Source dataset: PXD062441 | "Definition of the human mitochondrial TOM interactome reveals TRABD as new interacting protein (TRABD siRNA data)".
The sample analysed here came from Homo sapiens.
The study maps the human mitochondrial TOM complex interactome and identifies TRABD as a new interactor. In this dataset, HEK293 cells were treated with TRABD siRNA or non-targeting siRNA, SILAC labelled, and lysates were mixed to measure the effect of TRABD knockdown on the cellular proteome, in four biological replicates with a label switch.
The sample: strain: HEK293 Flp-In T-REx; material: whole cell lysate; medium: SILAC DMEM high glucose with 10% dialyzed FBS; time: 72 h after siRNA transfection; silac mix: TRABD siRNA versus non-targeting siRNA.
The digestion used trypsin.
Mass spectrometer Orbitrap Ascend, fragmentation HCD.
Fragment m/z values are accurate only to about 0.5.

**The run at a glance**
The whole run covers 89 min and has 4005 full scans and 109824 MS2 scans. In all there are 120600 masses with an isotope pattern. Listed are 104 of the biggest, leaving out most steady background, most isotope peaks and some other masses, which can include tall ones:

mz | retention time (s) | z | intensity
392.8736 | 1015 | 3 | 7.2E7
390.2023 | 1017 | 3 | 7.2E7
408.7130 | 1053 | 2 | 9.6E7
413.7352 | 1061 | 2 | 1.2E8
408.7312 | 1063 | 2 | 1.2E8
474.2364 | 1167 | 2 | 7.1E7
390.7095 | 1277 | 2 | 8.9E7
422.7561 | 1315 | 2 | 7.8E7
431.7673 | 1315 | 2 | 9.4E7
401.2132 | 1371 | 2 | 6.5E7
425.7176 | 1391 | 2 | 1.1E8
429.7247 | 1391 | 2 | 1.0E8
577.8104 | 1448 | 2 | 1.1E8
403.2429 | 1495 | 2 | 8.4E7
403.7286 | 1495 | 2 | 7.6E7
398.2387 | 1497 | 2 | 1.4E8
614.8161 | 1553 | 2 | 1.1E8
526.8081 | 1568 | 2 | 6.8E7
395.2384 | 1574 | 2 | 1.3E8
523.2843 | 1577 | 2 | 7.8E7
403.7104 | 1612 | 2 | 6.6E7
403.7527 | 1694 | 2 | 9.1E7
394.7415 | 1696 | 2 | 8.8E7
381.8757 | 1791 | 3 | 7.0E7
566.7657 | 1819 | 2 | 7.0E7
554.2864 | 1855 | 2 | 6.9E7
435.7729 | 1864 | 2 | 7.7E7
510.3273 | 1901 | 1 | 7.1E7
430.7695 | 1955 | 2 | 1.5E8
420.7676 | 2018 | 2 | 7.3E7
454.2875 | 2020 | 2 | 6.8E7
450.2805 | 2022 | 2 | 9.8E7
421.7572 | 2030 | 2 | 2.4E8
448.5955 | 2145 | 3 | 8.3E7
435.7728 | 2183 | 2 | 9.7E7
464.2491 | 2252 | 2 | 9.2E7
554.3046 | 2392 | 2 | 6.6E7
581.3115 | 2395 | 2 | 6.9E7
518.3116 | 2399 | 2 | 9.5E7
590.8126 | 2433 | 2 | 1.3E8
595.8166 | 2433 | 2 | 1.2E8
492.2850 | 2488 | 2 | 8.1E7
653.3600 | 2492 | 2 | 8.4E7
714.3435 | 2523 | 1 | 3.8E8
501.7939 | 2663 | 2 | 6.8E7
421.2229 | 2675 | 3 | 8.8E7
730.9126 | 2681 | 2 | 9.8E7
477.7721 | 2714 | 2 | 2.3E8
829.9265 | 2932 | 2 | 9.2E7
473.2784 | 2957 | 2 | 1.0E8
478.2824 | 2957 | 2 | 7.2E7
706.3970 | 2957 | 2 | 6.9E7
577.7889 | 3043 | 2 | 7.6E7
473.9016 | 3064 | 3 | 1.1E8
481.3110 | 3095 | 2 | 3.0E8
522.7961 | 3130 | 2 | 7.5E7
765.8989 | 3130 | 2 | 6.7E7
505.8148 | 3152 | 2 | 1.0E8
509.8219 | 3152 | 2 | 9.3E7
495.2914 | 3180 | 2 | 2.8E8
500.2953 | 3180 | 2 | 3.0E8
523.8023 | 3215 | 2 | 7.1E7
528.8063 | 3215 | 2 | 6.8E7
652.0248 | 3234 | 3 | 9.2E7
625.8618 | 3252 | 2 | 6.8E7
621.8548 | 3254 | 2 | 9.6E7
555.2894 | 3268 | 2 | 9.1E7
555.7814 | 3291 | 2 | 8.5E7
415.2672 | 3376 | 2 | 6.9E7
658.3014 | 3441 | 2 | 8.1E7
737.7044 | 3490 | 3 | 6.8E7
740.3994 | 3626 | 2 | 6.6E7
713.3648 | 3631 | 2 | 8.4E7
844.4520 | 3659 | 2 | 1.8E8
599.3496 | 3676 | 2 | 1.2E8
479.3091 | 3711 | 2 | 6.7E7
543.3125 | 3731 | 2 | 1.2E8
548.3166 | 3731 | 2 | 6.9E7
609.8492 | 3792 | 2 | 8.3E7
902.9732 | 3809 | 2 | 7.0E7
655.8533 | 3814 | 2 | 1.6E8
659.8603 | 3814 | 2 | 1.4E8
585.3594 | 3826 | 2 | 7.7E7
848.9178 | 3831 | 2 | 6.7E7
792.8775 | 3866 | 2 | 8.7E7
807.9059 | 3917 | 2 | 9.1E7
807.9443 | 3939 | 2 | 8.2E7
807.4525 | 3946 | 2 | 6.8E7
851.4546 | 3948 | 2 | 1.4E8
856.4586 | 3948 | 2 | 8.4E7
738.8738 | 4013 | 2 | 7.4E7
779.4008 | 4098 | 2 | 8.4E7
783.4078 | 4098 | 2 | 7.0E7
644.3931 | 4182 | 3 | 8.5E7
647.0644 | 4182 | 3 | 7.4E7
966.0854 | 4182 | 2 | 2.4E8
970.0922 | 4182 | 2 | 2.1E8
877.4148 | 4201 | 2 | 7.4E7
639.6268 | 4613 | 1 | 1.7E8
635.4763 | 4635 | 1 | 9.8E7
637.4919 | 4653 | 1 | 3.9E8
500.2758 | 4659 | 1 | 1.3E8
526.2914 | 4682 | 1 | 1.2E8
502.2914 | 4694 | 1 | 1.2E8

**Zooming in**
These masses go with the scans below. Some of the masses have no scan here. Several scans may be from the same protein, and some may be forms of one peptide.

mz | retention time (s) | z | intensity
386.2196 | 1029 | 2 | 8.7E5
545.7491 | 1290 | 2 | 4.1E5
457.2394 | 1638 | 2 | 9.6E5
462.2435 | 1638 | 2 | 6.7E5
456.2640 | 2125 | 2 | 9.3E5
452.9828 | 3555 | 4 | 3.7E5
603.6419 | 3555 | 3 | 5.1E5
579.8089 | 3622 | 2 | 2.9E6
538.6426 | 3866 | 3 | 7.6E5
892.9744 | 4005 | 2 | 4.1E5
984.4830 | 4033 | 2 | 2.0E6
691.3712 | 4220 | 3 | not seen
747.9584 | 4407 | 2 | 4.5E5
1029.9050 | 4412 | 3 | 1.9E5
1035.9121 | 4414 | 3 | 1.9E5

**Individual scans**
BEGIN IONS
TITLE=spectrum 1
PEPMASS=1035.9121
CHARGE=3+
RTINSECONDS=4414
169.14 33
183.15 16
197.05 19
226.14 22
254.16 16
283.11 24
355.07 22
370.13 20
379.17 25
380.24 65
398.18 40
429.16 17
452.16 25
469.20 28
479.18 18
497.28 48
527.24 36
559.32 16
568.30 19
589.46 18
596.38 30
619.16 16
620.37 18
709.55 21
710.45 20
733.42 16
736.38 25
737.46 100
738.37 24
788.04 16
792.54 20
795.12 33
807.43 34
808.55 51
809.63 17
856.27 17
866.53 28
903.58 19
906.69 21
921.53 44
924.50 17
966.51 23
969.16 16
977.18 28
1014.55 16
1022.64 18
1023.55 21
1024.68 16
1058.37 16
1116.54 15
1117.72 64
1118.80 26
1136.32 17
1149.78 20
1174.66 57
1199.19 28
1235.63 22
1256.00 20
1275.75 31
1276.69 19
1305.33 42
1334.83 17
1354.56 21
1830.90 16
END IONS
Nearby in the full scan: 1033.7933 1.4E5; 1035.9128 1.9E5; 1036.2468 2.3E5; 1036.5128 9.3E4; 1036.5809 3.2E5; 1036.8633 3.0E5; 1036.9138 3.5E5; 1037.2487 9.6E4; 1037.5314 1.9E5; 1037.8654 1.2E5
Labelled peaks:
283.11: y2
380.24: y3
527.24: y4
737.46: y6
921.53: y8
1117.72: y10
559.32: y10 2+
1174.66: y11
1275.75: y12
1199.19: y21 2+
1256.00: y22 2+
1305.33: y23 2+
969.16: y26 3+
398.18: b5
497.28: b6
596.38: b7
709.55: b8
866.53: b16 2+
1830.90: b17
966.51: b18 2+
479.18: b6-H2O
568.30: a7
808.55: y7 or b9
903.58: y8-H2O or y24 3+
1149.78: y20 2+ or b22 2+
738.37: y6 isotope
1118.80: y10 isotope
1276.69: y12 isotope
Best hit: SGGPVVVLVQLER(+10)EEEVTGPVIAPLFPQK(+8)
P(correct): 0.99
From: U5 small nuclear ribonucleoprotein 200 kDa helicase (SNRNP200, O75643)

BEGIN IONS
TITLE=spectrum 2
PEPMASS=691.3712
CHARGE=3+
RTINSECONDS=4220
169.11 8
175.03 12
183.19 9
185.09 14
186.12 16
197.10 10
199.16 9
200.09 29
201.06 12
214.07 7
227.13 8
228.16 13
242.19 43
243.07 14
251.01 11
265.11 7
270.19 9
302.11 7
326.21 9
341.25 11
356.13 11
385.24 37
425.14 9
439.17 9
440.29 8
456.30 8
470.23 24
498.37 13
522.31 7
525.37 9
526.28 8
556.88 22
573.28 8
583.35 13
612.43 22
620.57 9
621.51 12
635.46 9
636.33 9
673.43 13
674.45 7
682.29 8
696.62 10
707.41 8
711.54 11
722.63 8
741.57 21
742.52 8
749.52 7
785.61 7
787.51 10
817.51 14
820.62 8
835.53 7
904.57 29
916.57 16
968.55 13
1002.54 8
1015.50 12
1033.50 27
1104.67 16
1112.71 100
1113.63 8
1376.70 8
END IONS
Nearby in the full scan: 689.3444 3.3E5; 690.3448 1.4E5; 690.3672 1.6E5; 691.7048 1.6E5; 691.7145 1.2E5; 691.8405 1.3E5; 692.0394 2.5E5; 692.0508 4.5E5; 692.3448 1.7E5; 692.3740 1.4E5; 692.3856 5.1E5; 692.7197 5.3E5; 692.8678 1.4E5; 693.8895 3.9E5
Labelled peaks:
175.03: y1
385.24: y3
498.37: y4
612.43: y5
741.57: y6
904.57: y7
1033.50: y8
1104.67: y9
1376.70: y12
228.16: b2
341.25: b3
470.23: b4
583.35: b5
968.55: b9
270.19: y2-H2O
1015.50: y8-H2O
636.33: y11-H2O 2+
835.53: b15-H2O 2+
200.09: a2
742.52: y6 isotope
Best hit: (cam)-GLIEIISNAAEYENIPIR
P(correct): 0.70
From: U5 small nuclear ribonucleoprotein 200 kDa helicase (SNRNP200, O75643), if the peptide is right

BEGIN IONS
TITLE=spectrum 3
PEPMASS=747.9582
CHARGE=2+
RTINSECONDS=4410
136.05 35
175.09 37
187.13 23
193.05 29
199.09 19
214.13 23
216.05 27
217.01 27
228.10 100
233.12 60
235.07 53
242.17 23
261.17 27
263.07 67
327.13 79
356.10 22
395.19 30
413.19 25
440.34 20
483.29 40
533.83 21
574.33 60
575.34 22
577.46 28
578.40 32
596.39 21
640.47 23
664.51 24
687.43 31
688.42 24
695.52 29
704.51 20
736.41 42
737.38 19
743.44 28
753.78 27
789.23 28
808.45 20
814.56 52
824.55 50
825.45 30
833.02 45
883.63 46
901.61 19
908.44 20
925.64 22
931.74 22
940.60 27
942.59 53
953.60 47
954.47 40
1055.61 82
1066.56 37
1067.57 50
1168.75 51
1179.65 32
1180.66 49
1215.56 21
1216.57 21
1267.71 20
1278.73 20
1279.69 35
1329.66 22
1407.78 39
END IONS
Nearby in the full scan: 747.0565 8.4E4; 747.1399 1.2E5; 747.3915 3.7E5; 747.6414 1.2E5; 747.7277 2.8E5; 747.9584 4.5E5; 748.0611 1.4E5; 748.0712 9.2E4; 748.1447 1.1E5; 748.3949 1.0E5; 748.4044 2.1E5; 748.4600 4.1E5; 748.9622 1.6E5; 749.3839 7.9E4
Labelled peaks:
483.29: y4
596.39: y5
743.44: y6
814.56: y7
942.59: y8
1055.61: y9
1168.75: y10
1267.71: y11
228.10: b2
327.13: b3
440.34: b4
578.40: y5-H2O
Best hit: INVLLQAFISQLK(+8)
P(correct): 0.99
From: U5 small nuclear ribonucleoprotein 200 kDa helicase (SNRNP200, O75643)

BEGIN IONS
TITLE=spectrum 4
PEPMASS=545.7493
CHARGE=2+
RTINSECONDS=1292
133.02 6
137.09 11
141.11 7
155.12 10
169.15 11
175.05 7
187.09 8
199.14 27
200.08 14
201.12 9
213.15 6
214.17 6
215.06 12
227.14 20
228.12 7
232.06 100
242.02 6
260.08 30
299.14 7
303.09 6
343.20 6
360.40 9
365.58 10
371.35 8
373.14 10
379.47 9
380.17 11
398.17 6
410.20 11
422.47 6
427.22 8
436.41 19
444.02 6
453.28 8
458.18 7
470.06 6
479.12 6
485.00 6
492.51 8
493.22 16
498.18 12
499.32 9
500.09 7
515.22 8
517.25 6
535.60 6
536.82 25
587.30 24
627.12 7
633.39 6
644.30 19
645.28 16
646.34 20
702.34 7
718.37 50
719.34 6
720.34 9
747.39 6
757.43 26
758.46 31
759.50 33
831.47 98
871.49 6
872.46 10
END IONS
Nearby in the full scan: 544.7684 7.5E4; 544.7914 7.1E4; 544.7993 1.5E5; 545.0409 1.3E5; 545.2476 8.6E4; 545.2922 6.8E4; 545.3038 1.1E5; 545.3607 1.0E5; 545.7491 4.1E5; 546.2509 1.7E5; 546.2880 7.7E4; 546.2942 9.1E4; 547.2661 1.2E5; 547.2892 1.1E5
Labelled peaks:
155.12: y1
299.14: y3
427.22: y4
587.30: y5
718.37: y6
831.47: y7
260.08: b2
373.14: b3
137.09: y1-H2O
410.20: y4-NH3
646.34: b5-H2O
133.02: a1
232.06: a2
536.82: prec-H2O 2+
719.34: y6 isotope
Best hit: C(cam)VIMC(cam)QGSK(+8)
P(correct): 0.99
From: U5 small nuclear ribonucleoprotein 200 kDa helicase (SNRNP200, O75643)

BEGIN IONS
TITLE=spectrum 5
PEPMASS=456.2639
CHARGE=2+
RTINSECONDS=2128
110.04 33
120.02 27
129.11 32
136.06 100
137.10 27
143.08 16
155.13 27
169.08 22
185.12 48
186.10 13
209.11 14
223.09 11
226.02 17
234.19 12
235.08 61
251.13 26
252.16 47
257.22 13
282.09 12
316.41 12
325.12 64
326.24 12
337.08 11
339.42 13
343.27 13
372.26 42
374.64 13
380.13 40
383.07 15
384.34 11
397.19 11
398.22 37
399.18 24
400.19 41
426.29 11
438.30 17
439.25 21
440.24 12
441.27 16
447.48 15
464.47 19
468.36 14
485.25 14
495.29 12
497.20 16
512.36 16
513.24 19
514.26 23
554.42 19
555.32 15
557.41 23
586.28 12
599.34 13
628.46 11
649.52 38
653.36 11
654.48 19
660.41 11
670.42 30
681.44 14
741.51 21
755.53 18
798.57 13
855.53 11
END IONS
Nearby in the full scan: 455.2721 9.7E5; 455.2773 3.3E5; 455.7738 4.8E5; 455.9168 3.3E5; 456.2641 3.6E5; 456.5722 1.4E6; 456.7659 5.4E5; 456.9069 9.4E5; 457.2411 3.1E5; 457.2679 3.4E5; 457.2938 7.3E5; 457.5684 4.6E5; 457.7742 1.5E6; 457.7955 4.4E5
Labelled peaks:
155.13: y1
252.16: y2
512.36: y4
649.52: y5
325.12: y5 2+
400.19: b3
513.24: b4
660.41: b5
234.19: y2-H2O
235.08: a2
372.26: a3
495.29: b4-H2O or y4-NH3
447.48: prec-H2O 2+
110.04: H immonium
120.02: F immonium
Best hit: YVHLFPK(+8)
P(correct): 0.99
From: U5 small nuclear ribonucleoprotein 200 kDa helicase (SNRNP200, O75643)

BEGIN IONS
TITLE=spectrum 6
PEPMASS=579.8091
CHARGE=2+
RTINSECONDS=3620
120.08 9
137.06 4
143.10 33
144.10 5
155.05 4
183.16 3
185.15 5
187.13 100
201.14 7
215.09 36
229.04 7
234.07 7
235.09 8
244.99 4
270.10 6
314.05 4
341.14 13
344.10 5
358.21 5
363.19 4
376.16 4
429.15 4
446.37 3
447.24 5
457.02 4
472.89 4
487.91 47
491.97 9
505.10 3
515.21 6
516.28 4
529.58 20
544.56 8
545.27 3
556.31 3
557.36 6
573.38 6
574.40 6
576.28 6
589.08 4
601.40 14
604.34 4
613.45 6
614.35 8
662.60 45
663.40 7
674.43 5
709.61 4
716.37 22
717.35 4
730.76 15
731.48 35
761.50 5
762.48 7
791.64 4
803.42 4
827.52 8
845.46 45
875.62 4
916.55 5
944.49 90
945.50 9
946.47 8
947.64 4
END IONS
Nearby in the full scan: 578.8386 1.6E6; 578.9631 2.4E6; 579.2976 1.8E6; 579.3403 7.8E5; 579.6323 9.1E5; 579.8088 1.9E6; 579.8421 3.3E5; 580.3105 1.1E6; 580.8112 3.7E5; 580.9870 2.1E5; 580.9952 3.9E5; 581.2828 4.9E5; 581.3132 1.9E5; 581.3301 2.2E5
Labelled peaks:
155.05: y1
270.10: y2
341.14: y3
487.91: y4
601.40: y5
716.37: y6
845.46: y7
944.49: y8
529.58: y9 2+
215.09: b2
137.06: y1-H2O
827.52: y7-H2O
187.13: a2
120.08: F immonium
717.35: y6 isotope
945.50: y8 isotope
Best hit: TLVEDLFADK(+8)
P(correct): 0.99
From: U5 small nuclear ribonucleoprotein 200 kDa helicase (SNRNP200, O75643)

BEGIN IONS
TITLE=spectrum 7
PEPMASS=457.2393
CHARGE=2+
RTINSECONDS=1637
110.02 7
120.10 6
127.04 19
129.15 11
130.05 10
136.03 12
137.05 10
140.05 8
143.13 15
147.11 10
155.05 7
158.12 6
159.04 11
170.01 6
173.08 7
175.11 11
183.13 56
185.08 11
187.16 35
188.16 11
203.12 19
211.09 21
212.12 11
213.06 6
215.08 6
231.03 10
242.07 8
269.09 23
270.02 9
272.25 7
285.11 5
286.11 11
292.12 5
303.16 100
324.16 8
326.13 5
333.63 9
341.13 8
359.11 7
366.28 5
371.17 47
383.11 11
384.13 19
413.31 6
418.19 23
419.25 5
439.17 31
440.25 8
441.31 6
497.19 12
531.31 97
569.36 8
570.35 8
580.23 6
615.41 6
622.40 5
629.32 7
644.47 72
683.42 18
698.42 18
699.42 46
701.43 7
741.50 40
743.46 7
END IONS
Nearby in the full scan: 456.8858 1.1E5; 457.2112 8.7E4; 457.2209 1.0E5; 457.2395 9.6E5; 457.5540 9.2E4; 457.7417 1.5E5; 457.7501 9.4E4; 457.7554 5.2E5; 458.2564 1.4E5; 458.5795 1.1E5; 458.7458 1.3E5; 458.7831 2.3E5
Labelled peaks:
175.11: y1
303.16: y2
418.19: y3
531.31: y4
644.47: y5
741.50: y6
371.17: y6 2+
173.08: b2
383.11: b4
158.12: y1-NH3
285.11: y2-H2O
155.05: b2-H2O
242.07: a3
419.25: y3 isotope
Best hit: GDPLLDQR
P(correct): 0.99
From: U5 small nuclear ribonucleoprotein 200 kDa helicase (SNRNP200, O75643)

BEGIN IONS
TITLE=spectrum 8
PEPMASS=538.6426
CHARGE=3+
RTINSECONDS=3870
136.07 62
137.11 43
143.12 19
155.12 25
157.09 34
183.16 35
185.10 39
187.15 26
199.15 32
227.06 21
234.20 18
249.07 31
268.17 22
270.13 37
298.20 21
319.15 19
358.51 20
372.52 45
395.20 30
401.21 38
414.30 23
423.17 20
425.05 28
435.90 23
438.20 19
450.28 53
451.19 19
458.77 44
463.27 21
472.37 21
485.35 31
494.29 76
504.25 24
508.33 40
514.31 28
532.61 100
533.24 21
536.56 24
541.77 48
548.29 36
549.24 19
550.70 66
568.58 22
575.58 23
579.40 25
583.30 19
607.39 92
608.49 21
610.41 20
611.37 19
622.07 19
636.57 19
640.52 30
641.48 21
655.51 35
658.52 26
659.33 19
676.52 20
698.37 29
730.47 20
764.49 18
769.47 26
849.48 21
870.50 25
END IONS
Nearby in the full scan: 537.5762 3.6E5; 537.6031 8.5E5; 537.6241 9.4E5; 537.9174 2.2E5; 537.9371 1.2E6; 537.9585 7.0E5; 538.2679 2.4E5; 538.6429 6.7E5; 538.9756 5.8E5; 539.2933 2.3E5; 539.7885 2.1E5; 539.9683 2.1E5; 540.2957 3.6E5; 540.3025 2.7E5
Labelled peaks:
155.12: y1
270.13: y2
514.31: y4
698.37: y6
769.47: y7
870.50: y8
435.90: y8 2+
504.25: y9 2+
395.20: b3
508.33: b4
607.39: b5
423.17: b7 2+
458.77: b8 2+
494.29: b9 2+
550.70: b10 2+
730.47: b13 2+
414.30: b7-H2O 2+
579.40: a5
610.41: y11 2+ or y5-NH3
532.61: prec-H2O 3+
608.49: b5 isotope
Best hit: R(+10)LDLVHTAALMLDK(+8)
P(correct): 0.99
From: U5 small nuclear ribonucleoprotein 200 kDa helicase (SNRNP200, O75643)

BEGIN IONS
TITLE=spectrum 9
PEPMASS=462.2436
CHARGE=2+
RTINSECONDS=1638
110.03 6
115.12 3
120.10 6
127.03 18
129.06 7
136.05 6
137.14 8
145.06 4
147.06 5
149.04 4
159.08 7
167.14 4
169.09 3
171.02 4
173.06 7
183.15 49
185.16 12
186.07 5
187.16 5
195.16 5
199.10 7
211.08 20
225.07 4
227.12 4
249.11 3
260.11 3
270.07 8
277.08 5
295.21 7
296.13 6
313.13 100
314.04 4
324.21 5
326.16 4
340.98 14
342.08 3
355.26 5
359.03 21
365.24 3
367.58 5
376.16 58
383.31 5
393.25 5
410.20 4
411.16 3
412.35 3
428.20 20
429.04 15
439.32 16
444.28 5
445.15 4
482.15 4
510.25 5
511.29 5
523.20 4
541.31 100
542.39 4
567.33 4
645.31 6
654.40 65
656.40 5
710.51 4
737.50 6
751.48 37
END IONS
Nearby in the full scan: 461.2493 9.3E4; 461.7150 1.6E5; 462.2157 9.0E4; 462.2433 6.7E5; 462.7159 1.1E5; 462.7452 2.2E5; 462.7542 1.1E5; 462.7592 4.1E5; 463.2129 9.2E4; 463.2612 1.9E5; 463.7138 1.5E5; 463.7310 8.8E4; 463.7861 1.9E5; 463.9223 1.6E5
Relative to scan 7, the neutral mass is about 10.01 Da heavier. Recurring here: scan 7's b2 and b4. Shifted by that mass: that scan's y1 to 185.16, y2 to 313.13, y3 to 428.20, y4 to 541.31, y5 to 654.40.
Labelled peaks:
185.16: y1
313.13: y2
428.20: y3
541.31: y4
654.40: y5
751.48: y6
376.16: y6 2+
173.06: b2
270.07: b3
383.31: b4
167.14: y1-H2O
295.21: y2-H2O
410.20: y3-H2O
365.24: b4-H2O
145.06: a2
542.39: y4 isotope
Best hit: GDPLLDQR(+10)
P(correct): 0.99
From: U5 small nuclear ribonucleoprotein 200 kDa helicase (SNRNP200, O75643)

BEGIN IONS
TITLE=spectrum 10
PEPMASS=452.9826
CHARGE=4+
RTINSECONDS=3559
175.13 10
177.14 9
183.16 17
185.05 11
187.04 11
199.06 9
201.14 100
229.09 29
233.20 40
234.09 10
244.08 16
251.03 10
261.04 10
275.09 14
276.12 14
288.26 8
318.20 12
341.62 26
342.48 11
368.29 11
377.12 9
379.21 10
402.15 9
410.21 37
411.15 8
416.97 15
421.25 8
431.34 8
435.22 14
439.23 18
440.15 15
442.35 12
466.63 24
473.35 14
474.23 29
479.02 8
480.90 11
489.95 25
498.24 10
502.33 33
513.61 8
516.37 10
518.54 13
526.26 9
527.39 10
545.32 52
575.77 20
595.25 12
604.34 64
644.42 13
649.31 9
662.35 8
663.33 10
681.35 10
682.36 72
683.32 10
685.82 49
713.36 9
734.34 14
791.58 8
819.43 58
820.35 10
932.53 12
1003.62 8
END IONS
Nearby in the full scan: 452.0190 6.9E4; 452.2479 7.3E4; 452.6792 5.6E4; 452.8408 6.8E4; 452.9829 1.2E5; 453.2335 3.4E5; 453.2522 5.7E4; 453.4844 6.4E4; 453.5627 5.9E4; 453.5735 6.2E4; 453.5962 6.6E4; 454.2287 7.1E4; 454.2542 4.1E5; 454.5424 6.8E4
Labelled peaks:
185.05: y1
474.23: y4
545.32: y5
682.36: y6
341.62: y6 2+
819.43: y7
410.21: y7 2+
932.53: y8
466.63: y8 2+
1003.62: y9
502.33: y9 2+
575.77: y10 2+
604.34: y11 2+
685.82: y12 2+
734.34: y13 2+
229.09: b2
421.25: b4-H2O
201.14: a2
439.23: b4 or b8 2+
683.32: y6 isotope
820.35: y7 isotope
Best hit: DLLPYGFAIHHAGMTR(+10)
P(correct): 0.99
From: U5 small nuclear ribonucleoprotein 200 kDa helicase (SNRNP200, O75643)

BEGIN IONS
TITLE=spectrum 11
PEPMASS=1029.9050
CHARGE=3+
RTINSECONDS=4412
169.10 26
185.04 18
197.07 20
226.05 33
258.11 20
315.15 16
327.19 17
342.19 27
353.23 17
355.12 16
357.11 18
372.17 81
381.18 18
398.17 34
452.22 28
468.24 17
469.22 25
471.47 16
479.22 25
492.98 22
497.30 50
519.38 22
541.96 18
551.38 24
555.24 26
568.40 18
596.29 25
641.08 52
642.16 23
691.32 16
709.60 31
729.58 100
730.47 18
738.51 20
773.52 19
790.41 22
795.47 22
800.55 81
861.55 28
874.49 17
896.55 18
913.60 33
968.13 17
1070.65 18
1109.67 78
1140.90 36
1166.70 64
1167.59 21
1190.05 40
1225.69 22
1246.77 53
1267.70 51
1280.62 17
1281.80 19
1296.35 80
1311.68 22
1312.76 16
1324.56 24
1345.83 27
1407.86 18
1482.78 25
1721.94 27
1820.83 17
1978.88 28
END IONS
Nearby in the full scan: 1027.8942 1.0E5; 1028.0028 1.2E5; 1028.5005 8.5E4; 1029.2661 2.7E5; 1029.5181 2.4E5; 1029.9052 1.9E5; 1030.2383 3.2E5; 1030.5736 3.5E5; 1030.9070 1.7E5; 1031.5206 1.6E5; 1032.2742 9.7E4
Compared with scan 1, the neutral mass is about 18.02 Da lighter. Shared peaks include that scan's b5, b6, b7 and b8. Moved by the same mass, divided by the ion's charge: scan 1's y21 2+ to 1190.05, y22 2+ to 1246.77, y23 2+ to 1296.35.
Labelled peaks:
372.17: y3
519.38: y4
729.58: y6
800.55: y7
913.60: y8
1109.67: y10
1166.70: y11
1267.70: y12
1140.90: y20 2+
1190.05: y21 2+
1246.77: y22 2+
1296.35: y23 2+
1345.83: y24 2+
398.17: b5
497.30: b6
596.29: b7
709.60: b8
1721.94: b16
861.55: b16 2+
258.11: y2-NH3
896.55: y8-NH3
479.22: b6-H2O
790.41: b9-H2O
568.40: a7
355.12: y3-NH3 or b8 2+
730.47: y6 isotope
1167.59: y11 isotope
Best hit: SGGPVVVLVQLEREEEVTGPVIAPLFPQK
P(correct): 0.99
From: U5 small nuclear ribonucleoprotein 200 kDa helicase (SNRNP200, O75643)

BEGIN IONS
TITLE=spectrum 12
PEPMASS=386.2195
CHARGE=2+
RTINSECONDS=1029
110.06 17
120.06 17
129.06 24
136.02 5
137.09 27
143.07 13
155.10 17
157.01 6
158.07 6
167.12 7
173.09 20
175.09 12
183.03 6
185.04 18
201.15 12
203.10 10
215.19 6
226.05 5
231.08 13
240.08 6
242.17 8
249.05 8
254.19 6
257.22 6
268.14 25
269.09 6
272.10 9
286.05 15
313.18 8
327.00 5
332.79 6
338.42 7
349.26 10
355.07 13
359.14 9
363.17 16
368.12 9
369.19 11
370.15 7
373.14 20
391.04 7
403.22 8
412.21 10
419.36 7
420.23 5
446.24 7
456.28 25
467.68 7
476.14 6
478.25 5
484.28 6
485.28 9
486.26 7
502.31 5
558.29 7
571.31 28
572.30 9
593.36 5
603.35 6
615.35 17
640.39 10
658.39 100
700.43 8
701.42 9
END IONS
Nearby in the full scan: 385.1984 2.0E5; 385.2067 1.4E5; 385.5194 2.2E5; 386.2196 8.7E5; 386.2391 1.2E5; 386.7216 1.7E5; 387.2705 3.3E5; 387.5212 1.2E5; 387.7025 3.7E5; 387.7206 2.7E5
Labelled peaks:
155.10: y1
268.14: y2
369.19: y3
456.28: y4
571.31: y5
658.39: y6
201.15: b2
403.22: b4
137.09: y1-H2O
183.03: b2-H2O
173.09: a2
572.30: y5 isotope
Best hit: LSDSTLK(+8)
P(correct): 0.99
From: U5 small nuclear ribonucleoprotein 200 kDa helicase (SNRNP200, O75643) (or a close relative)

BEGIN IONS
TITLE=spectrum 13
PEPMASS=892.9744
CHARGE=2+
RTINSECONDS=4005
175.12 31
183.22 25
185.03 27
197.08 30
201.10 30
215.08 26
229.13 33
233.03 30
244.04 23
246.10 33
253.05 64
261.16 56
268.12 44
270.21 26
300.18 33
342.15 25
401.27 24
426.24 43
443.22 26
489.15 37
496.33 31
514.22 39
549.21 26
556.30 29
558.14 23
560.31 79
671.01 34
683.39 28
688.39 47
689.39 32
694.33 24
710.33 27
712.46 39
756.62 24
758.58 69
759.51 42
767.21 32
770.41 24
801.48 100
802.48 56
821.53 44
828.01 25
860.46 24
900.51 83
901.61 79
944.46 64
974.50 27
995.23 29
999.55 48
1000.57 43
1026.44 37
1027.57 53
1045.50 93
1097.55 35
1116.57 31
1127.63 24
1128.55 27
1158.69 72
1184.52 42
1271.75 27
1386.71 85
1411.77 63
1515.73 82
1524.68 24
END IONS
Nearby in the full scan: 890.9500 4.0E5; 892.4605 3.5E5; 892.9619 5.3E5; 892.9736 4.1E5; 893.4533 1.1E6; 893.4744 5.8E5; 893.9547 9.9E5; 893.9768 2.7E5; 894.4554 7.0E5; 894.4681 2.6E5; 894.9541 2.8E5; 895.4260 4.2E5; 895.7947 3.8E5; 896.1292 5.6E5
Labelled peaks:
185.03: y1
426.24: y3
683.39: y6
944.46: y8
1045.50: y9
1158.69: y10
1271.75: y11
1386.71: y12
694.33: y12 2+
215.08: b2
514.22: b5
197.08: b2-H2O
268.12: b3-H2O
496.33: b5-H2O
712.46: a7
Best hit: LTAIDILTTC(cam)AADIQR(+10)
P(correct): 0.99
From: U5 small nuclear ribonucleoprotein 200 kDa helicase (SNRNP200, O75643)

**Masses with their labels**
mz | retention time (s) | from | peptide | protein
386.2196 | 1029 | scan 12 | LSDSTLK(+8) | SNRNP200 (or a close relative)
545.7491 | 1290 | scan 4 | C(cam)VIMC(cam)QGSK(+8) | SNRNP200
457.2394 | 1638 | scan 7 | GDPLLDQR | SNRNP200
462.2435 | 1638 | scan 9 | GDPLLDQR(+10) | SNRNP200
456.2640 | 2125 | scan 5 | YVHLFPK(+8) | SNRNP200
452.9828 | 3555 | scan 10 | DLLPYGFAIHHAGMTR(+10) | SNRNP200
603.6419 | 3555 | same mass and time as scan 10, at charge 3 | DLLPYGFAIHHAGMTR(+10) | SNRNP200
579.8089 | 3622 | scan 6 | TLVEDLFADK(+8) | SNRNP200
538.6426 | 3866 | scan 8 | R(+10)LDLVHTAALMLDK(+8) | SNRNP200
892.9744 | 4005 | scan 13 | LTAIDILTTC(cam)AADIQR(+10) | SNRNP200
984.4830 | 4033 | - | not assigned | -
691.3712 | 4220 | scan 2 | (cam)-GLIEIISNAAEYENIPIR (uncertain) | SNRNP200, if the peptide is right
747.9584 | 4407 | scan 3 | INVLLQAFISQLK(+8) | SNRNP200
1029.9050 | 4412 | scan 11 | SGGPVVVLVQLEREEEVTGPVIAPLFPQK | SNRNP200
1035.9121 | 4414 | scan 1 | SGGPVVVLVQLER(+10)EEEVTGPVIAPLFPQK(+8) | SNRNP200

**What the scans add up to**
- Scans 1, 3, 4, 5, 6, 7, 8, 9, 10, 11, 12 and 13: 10 peptides of U5 small nuclear ribonucleoprotein 200 kDa helicase (SNRNP200, O75643). These scans cover residues 776-791, 795-804, 945-966, 1059-1071, 1177-1183, 1571-1586, 1604-1610, 1702-1710 and 2031-2059 of its 2136 residues. 1 of the peptides could also come from a close relative. Scan 2 may belong here too.